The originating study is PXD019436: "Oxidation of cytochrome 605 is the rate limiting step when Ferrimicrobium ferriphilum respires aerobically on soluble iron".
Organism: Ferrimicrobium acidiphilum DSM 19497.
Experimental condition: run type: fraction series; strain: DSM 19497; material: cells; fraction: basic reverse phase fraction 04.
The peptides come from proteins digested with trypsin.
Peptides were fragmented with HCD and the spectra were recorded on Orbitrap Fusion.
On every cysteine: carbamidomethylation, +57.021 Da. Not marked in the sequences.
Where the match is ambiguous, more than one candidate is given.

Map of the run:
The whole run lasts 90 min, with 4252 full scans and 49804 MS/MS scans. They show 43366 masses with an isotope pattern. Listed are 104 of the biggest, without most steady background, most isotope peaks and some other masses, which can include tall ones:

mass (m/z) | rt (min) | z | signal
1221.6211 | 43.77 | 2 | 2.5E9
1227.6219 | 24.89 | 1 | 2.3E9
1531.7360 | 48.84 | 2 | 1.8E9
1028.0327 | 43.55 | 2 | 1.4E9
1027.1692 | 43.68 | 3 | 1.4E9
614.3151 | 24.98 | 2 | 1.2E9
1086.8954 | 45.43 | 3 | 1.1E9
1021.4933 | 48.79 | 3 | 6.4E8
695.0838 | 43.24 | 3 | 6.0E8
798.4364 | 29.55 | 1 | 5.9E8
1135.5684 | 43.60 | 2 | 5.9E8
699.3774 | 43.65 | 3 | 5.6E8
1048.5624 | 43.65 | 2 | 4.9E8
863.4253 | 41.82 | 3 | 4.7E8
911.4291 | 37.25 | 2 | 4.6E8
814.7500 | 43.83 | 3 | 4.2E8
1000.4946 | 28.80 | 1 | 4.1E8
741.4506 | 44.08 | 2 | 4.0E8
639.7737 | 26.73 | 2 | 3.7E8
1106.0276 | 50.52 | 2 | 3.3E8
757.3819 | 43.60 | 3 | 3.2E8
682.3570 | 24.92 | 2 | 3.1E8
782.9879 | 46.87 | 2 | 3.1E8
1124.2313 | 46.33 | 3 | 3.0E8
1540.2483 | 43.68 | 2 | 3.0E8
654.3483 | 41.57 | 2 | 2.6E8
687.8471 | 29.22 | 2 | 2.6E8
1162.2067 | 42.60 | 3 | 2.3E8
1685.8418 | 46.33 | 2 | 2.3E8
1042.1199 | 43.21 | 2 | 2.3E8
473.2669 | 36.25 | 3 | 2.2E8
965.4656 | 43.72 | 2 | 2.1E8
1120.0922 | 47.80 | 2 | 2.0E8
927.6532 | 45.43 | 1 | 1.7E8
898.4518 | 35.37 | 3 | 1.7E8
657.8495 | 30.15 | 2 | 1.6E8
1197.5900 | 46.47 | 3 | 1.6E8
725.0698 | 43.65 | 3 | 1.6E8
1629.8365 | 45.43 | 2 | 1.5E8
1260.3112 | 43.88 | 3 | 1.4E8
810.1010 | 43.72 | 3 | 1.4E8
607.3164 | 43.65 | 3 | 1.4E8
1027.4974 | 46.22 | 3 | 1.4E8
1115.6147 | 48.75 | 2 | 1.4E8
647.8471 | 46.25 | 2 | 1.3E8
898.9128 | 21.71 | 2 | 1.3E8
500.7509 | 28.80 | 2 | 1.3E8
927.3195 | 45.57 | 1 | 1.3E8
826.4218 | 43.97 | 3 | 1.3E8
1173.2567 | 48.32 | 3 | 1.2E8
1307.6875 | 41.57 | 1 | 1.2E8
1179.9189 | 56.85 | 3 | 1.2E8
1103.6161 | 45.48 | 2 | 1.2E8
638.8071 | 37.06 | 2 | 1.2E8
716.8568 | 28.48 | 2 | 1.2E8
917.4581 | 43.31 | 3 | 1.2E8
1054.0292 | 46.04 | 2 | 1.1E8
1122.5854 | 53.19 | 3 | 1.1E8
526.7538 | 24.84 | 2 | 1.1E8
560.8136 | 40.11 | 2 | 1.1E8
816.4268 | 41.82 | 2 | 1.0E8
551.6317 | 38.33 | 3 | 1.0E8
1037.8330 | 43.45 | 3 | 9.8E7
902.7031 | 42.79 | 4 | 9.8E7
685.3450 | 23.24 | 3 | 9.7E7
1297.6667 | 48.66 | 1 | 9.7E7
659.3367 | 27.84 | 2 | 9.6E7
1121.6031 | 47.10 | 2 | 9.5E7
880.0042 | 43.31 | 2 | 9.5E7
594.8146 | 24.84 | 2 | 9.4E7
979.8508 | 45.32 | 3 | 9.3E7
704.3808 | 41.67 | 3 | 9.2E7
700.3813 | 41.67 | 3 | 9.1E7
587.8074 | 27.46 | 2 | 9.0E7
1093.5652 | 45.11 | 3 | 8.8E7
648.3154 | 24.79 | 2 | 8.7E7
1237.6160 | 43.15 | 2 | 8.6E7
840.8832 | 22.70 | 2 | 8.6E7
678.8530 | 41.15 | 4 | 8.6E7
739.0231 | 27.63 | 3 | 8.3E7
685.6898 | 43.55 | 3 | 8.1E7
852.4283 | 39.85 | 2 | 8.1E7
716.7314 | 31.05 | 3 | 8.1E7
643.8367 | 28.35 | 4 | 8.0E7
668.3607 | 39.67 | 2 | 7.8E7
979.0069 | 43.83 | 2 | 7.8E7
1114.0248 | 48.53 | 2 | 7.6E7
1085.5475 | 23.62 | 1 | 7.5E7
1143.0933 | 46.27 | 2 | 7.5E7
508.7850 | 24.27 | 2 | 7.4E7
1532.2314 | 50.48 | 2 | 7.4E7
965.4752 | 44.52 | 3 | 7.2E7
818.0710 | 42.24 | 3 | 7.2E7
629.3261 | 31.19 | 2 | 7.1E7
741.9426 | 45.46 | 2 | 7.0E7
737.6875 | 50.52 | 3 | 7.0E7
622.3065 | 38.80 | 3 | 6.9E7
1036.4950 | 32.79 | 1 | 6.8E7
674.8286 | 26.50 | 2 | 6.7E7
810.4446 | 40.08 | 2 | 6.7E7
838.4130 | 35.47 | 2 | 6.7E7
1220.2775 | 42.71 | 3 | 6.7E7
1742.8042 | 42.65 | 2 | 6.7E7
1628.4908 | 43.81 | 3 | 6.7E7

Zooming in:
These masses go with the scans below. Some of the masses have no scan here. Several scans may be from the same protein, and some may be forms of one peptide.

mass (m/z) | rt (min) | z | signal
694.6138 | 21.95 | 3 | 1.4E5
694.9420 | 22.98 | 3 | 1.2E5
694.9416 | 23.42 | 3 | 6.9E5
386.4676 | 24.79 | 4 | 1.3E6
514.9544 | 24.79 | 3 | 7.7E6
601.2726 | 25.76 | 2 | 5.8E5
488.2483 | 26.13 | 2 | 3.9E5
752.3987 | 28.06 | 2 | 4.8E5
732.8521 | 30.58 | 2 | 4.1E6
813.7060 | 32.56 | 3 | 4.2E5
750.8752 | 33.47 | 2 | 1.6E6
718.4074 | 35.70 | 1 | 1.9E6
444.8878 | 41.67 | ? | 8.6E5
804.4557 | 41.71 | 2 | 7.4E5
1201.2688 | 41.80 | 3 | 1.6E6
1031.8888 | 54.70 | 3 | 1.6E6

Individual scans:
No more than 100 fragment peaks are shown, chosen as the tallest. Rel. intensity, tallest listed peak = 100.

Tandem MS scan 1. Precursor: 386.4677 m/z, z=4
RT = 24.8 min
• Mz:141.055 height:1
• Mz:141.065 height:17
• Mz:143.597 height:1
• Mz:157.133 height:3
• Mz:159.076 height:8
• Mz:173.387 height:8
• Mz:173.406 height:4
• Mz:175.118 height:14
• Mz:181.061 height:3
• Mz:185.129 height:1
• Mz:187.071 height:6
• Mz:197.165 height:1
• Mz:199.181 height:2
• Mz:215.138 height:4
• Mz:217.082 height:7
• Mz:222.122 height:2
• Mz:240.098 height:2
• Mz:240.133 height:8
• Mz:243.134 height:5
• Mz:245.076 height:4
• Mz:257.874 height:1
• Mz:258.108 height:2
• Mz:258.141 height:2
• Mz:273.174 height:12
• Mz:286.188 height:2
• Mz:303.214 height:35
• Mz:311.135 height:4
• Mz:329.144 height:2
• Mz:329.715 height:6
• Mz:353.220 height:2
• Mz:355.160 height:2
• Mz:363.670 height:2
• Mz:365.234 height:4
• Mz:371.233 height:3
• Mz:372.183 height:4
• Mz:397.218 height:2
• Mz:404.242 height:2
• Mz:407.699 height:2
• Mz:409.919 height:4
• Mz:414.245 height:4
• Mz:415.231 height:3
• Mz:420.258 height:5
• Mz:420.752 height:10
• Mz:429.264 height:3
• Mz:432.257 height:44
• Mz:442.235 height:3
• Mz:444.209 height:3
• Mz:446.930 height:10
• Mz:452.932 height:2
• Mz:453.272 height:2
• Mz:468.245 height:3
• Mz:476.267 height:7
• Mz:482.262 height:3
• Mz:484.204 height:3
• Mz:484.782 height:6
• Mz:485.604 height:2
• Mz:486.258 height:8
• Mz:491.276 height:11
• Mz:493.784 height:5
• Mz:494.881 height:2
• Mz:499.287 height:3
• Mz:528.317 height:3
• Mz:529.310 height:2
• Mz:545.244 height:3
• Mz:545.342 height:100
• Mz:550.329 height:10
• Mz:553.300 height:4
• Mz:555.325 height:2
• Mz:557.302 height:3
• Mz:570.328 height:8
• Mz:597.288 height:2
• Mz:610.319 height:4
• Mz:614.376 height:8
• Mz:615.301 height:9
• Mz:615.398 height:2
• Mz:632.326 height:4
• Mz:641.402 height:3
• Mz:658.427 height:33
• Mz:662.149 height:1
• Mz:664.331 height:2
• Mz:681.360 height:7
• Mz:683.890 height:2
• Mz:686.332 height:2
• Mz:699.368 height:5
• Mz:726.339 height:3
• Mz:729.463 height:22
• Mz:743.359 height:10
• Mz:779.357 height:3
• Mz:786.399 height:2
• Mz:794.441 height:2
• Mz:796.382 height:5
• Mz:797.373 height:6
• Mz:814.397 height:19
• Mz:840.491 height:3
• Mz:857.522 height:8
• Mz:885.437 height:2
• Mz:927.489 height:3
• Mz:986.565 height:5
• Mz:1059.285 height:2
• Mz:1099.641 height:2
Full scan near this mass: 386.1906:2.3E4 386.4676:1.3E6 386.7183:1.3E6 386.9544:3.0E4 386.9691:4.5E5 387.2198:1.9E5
Assignments: 175.118 -> y1 | 303.214 -> y2 | 432.257 -> y3 | 545.342 -> y4 | 273.174 -> y4++ | 658.427 -> y5 | 329.715 -> y5++ | 729.463 -> y6 | 365.234 -> y6++ | 857.522 -> y7 | 429.264 -> y7++ | 986.565 -> y8 | 493.784 -> y8++ | 1099.641 -> y9 | 550.329 -> y9++ | 614.376 -> y10++ | 409.919 -> y10+++ | 452.932 -> y11+++ | 491.276 -> y12+++ | 187.071 -> b2 | 444.209 -> b4 | 557.302 -> b5 | 686.332 -> b6 | 814.397 -> b7 | 407.699 -> b7++ | 885.437 -> b8 | 286.188 -> y2-NH3 | 143.597 -> y2-NH3++ | 414.245 -> y3-H2O | 415.231 -> y3-NH3 | 528.317 -> y4-NH3 | 641.402 -> y5-NH3 | 840.491 -> y7-NH3 | 420.258 -> y7-H2O++ | 420.752 -> y7-NH3++ | 484.782 -> y8-H2O++ | 796.382 -> b7-H2O | 797.373 -> b7-NH3 | 159.076 -> a2 | 786.399 -> a7 | 157.133 -> internal AI-CO | 185.129 -> internal AI | 215.138 -> internal IE-CO | 217.082 -> internal DE-CO | 240.098 -> internal EQ-H2O | 243.134 -> internal IE | 245.076 -> internal DE | 258.108 -> internal EQ | 311.135 -> internal EQA-H2O | 329.144 -> internal EQA | 486.258 -> internal DEKI | 499.287 -> internal KIEQ
Peptide call: ADEKIEQAIIEKR
Estimated probability: 0.99

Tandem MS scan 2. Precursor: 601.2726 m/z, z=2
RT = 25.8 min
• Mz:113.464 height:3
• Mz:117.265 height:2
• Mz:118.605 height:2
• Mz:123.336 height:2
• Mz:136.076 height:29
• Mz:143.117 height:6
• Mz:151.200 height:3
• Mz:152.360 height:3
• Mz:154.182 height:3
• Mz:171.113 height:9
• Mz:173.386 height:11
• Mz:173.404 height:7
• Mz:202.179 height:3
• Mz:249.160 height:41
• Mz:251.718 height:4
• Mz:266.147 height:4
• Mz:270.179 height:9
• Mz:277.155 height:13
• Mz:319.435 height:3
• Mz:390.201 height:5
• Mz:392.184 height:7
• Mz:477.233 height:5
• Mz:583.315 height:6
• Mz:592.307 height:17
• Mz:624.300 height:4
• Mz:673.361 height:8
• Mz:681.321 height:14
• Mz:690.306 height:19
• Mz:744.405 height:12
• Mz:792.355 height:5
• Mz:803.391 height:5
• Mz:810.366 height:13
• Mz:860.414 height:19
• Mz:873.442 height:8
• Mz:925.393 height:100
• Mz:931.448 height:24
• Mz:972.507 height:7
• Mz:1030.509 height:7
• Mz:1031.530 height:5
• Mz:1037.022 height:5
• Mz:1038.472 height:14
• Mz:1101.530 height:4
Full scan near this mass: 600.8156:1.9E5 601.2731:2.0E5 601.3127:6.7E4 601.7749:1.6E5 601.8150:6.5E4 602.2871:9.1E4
Assignments: 390.201 -> y4 | 477.233 -> y5 | 624.300 -> y6 | 681.321 -> y7 | 810.366 -> y8 | 925.393 -> y9 | 1038.472 -> y10 | 277.155 -> b2 | 392.184 -> b3 | 792.355 -> y8-H2O | 249.160 -> a2 | 136.076 -> imm Y
Peptide call: YLN(deam)EGFSGGEK
Estimated probability: 0.99

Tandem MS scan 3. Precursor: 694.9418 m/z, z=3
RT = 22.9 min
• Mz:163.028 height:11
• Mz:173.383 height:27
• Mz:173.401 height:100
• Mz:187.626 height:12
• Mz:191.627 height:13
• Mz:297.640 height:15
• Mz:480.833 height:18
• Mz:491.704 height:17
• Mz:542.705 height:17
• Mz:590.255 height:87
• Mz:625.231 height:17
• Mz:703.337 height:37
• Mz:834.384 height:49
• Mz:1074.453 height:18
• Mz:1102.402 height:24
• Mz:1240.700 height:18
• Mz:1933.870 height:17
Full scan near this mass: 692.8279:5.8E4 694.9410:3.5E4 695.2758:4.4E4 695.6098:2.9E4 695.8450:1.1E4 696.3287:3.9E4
Assignments: 590.255 -> y5 | 703.337 -> y6 | 834.384 -> y7 | 1102.402 -> b11 | 625.231 -> b12++ | 542.705 -> b11-H2O++
Peptide call: SCAHGVCGSDAM(ox)MIN(deam)GENR
Estimated probability: 0.40
Other contenders: SCAHGVCGSDAM(ox)MINGEN(deam)R (confidence 0.15)

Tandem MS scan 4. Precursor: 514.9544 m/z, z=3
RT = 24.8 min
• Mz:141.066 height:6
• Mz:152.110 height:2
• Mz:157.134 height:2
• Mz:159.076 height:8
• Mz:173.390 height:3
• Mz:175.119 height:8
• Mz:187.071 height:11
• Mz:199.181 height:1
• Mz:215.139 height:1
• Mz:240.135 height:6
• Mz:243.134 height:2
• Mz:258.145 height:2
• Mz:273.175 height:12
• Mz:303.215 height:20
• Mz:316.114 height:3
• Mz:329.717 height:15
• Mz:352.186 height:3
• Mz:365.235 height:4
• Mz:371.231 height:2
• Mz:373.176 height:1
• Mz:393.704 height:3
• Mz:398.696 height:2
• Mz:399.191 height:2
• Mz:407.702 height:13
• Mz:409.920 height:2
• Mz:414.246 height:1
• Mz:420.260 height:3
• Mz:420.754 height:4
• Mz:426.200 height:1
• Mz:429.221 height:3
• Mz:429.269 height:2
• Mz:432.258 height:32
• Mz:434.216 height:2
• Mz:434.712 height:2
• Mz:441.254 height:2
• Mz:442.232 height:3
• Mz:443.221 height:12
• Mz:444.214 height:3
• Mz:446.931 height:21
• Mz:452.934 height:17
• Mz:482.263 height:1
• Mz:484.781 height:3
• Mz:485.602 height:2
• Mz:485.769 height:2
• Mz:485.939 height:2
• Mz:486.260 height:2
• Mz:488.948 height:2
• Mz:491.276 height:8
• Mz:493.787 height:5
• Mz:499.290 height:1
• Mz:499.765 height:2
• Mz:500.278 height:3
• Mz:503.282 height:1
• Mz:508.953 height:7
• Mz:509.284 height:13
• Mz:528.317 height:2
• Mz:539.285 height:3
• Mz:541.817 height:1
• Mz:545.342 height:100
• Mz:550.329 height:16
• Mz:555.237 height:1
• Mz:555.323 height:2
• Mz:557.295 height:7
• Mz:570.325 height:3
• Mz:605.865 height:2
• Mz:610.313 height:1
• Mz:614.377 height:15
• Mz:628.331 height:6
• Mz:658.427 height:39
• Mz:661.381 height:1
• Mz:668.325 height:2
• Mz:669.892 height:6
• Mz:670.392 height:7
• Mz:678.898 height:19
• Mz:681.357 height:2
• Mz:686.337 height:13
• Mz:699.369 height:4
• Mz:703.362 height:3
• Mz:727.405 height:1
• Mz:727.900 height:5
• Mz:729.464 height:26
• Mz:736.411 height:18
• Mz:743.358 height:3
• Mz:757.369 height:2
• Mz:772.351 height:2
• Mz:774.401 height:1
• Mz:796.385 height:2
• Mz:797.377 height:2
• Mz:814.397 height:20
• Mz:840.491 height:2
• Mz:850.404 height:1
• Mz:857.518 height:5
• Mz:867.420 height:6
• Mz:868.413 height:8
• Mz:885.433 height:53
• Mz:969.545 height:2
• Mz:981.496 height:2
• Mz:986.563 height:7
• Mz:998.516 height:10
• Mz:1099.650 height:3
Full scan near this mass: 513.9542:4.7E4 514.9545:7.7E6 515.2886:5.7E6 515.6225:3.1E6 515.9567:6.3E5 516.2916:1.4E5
The same neutral mass as scan 1, in a different charge state and at about the same time. Recurring here: that scan's y8, y8++, y9, y9++, y10++, y10+++, y11+++ and y12+++.
Assignments: 175.119 -> y1 | 303.215 -> y2 | 152.110 -> y2++ | 432.258 -> y3 | 545.342 -> y4 | 273.175 -> y4++ | 658.427 -> y5 | 329.717 -> y5++ | 729.464 -> y6 | 365.235 -> y6++ | 857.518 -> y7 | 429.269 -> y7++ | 986.563 -> y8 | 493.787 -> y8++ | 1099.650 -> y9 | 550.329 -> y9++ | 614.377 -> y10++ | 409.920 -> y10+++ | 678.898 -> y11++ | 452.934 -> y11+++ | 736.411 -> y12++ | 491.276 -> y12+++ | 187.071 -> b2 | 316.114 -> b3 | 444.214 -> b4 | 557.295 -> b5 | 686.337 -> b6 | 814.397 -> b7 | 407.702 -> b7++ | 885.433 -> b8 | 443.221 -> b8++ | 998.516 -> b9 | 499.765 -> b9++ | 414.246 -> y3-H2O | 528.317 -> y4-NH3 | 840.491 -> y7-NH3 | 420.260 -> y7-H2O++ | 420.754 -> y7-NH3++ | 969.545 -> y8-NH3 | 484.781 -> y8-H2O++ | 541.817 -> y9-NH3++ | 605.865 -> y10-NH3++ | 669.892 -> y11-H2O++ | 727.405 -> y12-H2O++ | 727.900 -> y12-NH3++ | 426.200 -> b4-H2O | 539.285 -> b5-H2O | 668.325 -> b6-H2O | 796.385 -> b7-H2O | 797.377 -> b7-NH3 | 398.696 -> b7-H2O++ | 399.191 -> b7-NH3++ | 867.420 -> b8-H2O | 868.413 -> b8-NH3 | 434.216 -> b8-H2O++ | 981.496 -> b9-NH3 | 159.076 -> a2 | 508.953 -> prec-H2O+++ | 509.284 -> prec-NH3+++ | 215.139 -> internal IE-CO | 240.135 -> internal EK-H2O | 243.134 -> internal IE | 258.145 -> internal EK | 371.231 -> internal EKI | 442.232 -> internal IEQA | 486.260 -> internal DEKI | 499.290 -> internal KIEQ | 670.392 -> y11-H2O++ M+1
Peptide call: ADEKIEQAIIEKR
Estimated probability: 0.99

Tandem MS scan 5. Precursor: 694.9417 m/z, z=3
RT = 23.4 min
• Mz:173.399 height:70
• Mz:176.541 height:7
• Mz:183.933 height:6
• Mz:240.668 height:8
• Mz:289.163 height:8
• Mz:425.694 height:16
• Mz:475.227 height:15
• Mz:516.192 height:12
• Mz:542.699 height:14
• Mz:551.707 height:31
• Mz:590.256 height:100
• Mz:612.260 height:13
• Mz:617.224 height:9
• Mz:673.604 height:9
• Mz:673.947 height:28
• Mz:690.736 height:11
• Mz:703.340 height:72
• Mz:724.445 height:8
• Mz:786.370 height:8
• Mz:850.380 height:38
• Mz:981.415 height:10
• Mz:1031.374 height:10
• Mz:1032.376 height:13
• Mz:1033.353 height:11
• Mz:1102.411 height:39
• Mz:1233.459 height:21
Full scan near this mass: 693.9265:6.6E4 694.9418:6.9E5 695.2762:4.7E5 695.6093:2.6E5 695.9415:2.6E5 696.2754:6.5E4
Assignments: 289.163 -> y2 | 475.227 -> y4 | 590.256 -> y5 | 703.340 -> y6 | 850.380 -> y7 | 425.694 -> y7++ | 981.415 -> y8 | 612.260 -> b6 | 1031.374 -> b10 | 516.192 -> b10++ | 1102.411 -> b11 | 551.707 -> b11++ | 1233.459 -> b12 | 617.224 -> b12++ | 690.736 -> b13++ | 542.699 -> b11-H2O++ | 1032.376 -> b10 M+1
Peptide call: SCAHGVCGSDAMM(ox)IN(deam)GENR
Estimated probability: 0.90

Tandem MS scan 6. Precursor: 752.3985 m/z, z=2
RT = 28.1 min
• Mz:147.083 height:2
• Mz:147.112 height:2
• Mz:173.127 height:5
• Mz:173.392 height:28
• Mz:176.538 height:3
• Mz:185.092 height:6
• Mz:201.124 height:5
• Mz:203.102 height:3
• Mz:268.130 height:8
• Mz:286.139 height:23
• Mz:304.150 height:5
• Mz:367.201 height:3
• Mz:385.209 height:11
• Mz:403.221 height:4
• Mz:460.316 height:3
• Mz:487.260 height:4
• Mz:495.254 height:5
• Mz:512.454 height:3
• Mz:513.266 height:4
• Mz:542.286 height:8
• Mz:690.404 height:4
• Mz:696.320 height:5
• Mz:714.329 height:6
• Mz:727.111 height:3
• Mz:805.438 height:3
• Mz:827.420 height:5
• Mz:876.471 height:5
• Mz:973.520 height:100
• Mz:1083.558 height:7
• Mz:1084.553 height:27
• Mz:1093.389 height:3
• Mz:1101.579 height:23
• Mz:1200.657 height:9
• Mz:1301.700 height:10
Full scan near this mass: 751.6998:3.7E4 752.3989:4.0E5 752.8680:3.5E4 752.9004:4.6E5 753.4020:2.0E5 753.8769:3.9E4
Assignments: 147.112 -> y1 | 460.316 -> y4 | 690.404 -> y6 | 805.438 -> y7 | 876.471 -> y8 | 973.520 -> y9 | 487.260 -> y9++ | 1101.579 -> y10 | 1200.657 -> y11 | 1301.700 -> y12 | 203.102 -> b2 | 304.150 -> b3 | 403.221 -> b4 | 1083.558 -> y10-H2O | 1084.553 -> y10-NH3 | 542.286 -> y10-H2O++ | 185.092 -> b2-H2O | 286.139 -> b3-H2O | 385.209 -> b4-H2O | 513.266 -> b5-H2O | 173.127 -> internal TV-CO | 201.124 -> internal TV
Peptide call: TTTVQPADETSLIK
Estimated probability: 0.99

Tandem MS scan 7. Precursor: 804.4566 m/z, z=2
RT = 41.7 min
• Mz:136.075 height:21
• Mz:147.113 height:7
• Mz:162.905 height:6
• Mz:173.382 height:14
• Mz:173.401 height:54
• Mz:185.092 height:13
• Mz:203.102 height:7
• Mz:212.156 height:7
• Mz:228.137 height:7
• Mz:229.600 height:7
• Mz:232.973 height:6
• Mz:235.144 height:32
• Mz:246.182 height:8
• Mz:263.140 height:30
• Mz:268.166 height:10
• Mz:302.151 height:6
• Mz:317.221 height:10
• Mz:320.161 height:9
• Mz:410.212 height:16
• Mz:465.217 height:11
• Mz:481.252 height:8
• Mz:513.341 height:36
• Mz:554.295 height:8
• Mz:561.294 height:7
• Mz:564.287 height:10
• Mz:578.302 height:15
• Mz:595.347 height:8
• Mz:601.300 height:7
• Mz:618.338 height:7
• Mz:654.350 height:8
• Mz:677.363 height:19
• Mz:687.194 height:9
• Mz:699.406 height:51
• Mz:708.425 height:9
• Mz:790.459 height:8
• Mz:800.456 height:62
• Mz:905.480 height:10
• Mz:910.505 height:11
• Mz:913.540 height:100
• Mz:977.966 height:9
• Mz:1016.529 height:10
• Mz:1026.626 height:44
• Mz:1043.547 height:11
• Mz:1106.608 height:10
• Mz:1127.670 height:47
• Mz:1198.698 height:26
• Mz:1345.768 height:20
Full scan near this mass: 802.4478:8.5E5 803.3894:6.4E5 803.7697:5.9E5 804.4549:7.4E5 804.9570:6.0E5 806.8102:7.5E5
Assignments: 147.113 -> y1 | 246.182 -> y2 | 317.221 -> y3 | 513.341 -> y5 | 699.406 -> y7 | 800.456 -> y8 | 913.540 -> y9 | 1026.626 -> y10 | 1127.670 -> y11 | 1198.698 -> y12 | 1345.768 -> y13 | 263.140 -> b2 | 410.212 -> b3 | 481.252 -> b4 | 564.287 -> b5-H2O | 677.363 -> b6-H2O | 790.459 -> b7-H2O | 235.144 -> a2 | 268.166 -> internal PVA | 302.151 -> internal FAT-H2O | 320.161 -> internal FAT | 136.075 -> imm Y
Peptide call: VYFATLLTGEPVAVK
Estimated probability: 0.99

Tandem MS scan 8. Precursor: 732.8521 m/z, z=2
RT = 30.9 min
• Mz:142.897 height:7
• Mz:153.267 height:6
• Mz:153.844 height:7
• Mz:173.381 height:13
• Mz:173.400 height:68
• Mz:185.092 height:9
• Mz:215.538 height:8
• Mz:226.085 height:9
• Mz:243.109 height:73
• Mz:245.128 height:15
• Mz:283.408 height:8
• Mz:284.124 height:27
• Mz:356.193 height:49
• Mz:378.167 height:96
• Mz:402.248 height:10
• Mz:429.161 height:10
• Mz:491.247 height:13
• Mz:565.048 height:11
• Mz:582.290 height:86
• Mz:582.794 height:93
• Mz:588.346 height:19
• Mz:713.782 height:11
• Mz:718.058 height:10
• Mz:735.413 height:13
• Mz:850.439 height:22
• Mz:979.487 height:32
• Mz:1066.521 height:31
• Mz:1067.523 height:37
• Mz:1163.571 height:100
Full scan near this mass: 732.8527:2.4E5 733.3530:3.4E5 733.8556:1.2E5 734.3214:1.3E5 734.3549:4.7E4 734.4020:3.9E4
Assignments: 402.248 -> y3 | 588.346 -> y5 | 735.413 -> y6 | 850.439 -> y7 | 979.487 -> y8 | 1066.521 -> y9 | 1163.571 -> y10 | 582.290 -> y10++ | 284.124 -> b3-H2O | 429.161 -> internal PSED | 582.794 -> y10++ M+1 | 1067.523 -> y9 M+1
Peptide call: DSVPSEDFSVVQR
Estimated probability: 0.99

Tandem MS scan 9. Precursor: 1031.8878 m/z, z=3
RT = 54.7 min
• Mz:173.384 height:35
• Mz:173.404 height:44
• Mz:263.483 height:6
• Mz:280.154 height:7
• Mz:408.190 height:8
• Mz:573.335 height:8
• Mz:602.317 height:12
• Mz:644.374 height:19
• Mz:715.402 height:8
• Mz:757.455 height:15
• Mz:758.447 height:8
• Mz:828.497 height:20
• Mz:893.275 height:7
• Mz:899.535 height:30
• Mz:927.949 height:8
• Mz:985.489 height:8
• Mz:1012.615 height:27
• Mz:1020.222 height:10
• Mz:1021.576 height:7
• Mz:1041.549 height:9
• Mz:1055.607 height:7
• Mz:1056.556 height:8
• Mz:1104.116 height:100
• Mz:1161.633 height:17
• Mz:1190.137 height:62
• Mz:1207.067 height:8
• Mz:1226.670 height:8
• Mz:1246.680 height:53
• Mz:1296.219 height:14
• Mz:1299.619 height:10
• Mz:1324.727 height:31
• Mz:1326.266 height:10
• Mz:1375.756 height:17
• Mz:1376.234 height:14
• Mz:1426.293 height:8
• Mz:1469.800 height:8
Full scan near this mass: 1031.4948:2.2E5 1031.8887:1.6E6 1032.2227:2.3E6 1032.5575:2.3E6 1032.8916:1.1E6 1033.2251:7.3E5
Assignments: 573.335 -> y5 | 644.374 -> y6 | 757.455 -> y7 | 828.497 -> y8 | 899.535 -> y9 | 1012.615 -> y10 | 1104.116 -> y22++ | 1161.633 -> y23++ | 1190.137 -> y24++ | 1246.680 -> y25++ | 1296.219 -> y26++ | 1324.727 -> y27++ | 602.317 -> b7 | 715.402 -> b8
Peptide call: GVSTTGVLGDPSGANREEGLAILAALAADLVR
Estimated probability: 0.90

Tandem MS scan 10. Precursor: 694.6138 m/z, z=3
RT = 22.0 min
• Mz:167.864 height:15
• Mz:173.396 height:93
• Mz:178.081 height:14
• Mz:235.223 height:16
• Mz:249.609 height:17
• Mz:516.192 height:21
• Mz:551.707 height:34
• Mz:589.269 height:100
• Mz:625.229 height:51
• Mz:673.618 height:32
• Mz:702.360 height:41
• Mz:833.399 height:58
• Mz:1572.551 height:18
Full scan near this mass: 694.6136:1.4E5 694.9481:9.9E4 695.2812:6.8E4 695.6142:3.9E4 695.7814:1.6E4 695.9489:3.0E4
Against scan 5, the neutral mass is about 0.98 Da lighter. Shared peaks include that scan's b10++ and b11++. Moved by the same mass: scan 5's y5 to 589.269, y6 to 702.360.
Assignments: 589.269 -> y5 | 702.360 -> y6 | 833.399 -> y7 | 516.192 -> b10++ | 551.707 -> b11++ | 625.229 -> b12++
Peptide call: SCAHGVCGSDAM(ox)MINGENR
Estimated probability: 0.90

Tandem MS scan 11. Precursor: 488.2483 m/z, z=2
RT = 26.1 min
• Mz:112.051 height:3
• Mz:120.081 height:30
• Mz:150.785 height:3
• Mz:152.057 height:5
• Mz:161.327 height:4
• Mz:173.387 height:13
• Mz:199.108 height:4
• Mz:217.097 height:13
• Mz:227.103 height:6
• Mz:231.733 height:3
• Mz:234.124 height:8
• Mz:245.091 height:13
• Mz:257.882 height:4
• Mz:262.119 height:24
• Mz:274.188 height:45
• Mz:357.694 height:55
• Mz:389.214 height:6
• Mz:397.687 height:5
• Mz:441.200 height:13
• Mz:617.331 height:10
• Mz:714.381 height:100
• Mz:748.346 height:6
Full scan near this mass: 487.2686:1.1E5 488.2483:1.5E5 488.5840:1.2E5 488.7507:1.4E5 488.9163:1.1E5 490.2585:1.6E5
Assignments: 274.188 -> y2 | 389.214 -> y3 | 617.331 -> y5 | 714.381 -> y6 | 357.694 -> y6++ | 262.119 -> b2 | 245.091 -> b2-NH3 | 234.124 -> a2 | 199.108 -> internal PE-CO | 227.103 -> internal PE | 441.200 -> internal PEVD | 120.081 -> imm F
Peptide call: FNPEVDVR
Estimated probability: 0.95

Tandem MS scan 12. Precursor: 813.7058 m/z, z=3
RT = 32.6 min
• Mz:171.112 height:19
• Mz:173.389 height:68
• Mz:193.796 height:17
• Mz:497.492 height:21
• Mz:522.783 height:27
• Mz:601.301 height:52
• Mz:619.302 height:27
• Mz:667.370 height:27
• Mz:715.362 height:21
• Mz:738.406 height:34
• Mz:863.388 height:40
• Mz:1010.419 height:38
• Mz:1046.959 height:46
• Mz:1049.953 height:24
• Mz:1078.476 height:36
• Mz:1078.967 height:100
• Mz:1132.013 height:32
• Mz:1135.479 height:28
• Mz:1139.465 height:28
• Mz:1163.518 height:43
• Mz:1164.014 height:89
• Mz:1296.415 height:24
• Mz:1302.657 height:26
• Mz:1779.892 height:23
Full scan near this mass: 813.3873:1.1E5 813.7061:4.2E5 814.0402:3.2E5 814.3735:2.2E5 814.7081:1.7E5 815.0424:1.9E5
Assignments: 619.302 -> y6 | 863.388 -> y8 | 1010.419 -> y9 | 1139.465 -> y10 | 1049.953 -> y18++ | 1078.476 -> y19++ | 1163.518 -> y21++ | 171.112 -> b2 | 601.301 -> b11++ | 715.362 -> b13++ | 1164.014 -> y21++ M+1
Peptide call: IGLGDAM(ox)REIEVEM(ox)DEGTDQAK
Estimated probability: 0.90

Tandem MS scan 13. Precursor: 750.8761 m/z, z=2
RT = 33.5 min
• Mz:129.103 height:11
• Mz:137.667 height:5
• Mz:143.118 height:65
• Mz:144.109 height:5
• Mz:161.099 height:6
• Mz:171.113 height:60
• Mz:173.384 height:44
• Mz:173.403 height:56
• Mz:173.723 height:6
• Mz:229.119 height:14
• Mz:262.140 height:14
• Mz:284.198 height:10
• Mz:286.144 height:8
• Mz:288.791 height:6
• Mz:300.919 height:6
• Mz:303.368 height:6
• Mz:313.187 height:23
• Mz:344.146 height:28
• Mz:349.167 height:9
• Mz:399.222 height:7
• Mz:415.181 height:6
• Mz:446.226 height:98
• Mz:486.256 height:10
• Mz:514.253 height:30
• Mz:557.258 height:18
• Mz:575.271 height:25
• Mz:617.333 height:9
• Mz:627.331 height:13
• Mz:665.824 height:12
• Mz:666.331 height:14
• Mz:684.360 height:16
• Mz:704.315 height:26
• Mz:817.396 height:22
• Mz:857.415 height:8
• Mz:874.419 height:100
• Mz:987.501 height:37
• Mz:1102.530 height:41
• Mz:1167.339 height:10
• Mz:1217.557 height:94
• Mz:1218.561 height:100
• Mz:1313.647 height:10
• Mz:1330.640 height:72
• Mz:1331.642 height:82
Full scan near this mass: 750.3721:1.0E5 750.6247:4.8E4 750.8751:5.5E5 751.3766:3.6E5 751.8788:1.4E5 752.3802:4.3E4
Assignments: 262.140 -> y2 | 446.226 -> y4 | 575.271 -> y5 | 704.315 -> y6 | 817.396 -> y7 | 874.419 -> y8 | 987.501 -> y9 | 1102.530 -> y10 | 1217.557 -> y11 | 1330.640 -> y12 | 665.824 -> y12++ | 171.113 -> b2 | 284.198 -> b3 | 399.222 -> b4 | 514.253 -> b5 | 627.331 -> b6 | 684.360 -> b7 | 557.258 -> y5-H2O | 143.118 -> a2 | 486.256 -> a5 | 229.119 -> internal ID | 313.187 -> internal PSK | 344.146 -> internal IDD | 666.331 -> y12++ M+1 | 1218.561 -> y11 M+1 | 1331.642 -> y12 M+1
Peptide call: AVIDDLGLEEPSKD
Estimated probability: 0.99

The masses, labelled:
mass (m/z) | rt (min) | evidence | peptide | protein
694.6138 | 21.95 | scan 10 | SCAHGVCGSDAM(ox)MINGENR | sdhB
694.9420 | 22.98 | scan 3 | SCAHGVCGSDAM(ox)MIN(deam)GENR (only a guess) | sdhB, if the peptide is right
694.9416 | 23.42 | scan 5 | SCAHGVCGSDAMM(ox)IN(deam)GENR | sdhB
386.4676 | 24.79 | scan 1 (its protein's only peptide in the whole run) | ADEKIEQAIIEKR | efp (rests on one peptide)
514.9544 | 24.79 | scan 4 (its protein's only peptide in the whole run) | ADEKIEQAIIEKR | efp (rests on one peptide)
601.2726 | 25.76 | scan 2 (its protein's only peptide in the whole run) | YLN(deam)EGFSGGEK | sufC1 (rests on one peptide)
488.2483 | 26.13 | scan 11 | FNPEVDVR | sdhB
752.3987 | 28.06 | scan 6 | TTTVQPADETSLIK | sdhB
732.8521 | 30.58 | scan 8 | DSVPSEDFSVVQR | ubiB1
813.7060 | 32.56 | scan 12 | IGLGDAM(ox)REIEVEM(ox)DEGTDQAK | ATP-binding protein (A0A0D8FTV0)
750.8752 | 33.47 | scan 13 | AVIDDLGLEEPSKD | ubiB1
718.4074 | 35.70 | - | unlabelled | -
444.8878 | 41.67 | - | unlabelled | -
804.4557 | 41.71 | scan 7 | VYFATLLTGEPVAVK | ubiB1
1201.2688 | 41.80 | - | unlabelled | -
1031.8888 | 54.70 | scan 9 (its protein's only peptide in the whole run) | GVSTTGVLGDPSGANREEGLAILAALAADLVR | Creatinine amidohydrolase (A0A0D8FV55) (rests on one peptide)

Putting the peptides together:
- Scans 5, 6, 10 and 11: 3 peptides of Fumarate reductase iron-sulfur subunit (sdhB, A0A0D8FTF3). These scans cover residues 2-15, 26-33 and 69-87 of its 248 residues. Scan 3 may belong here too.
- Scans 7, 8 and 13: 3 peptides of ABC1 atypical kinase-like domain-containing protein (ubiB1, A0A0D8FSK2). These scans cover residues 142-154, 184-198 and 401-414 of its 542 residues.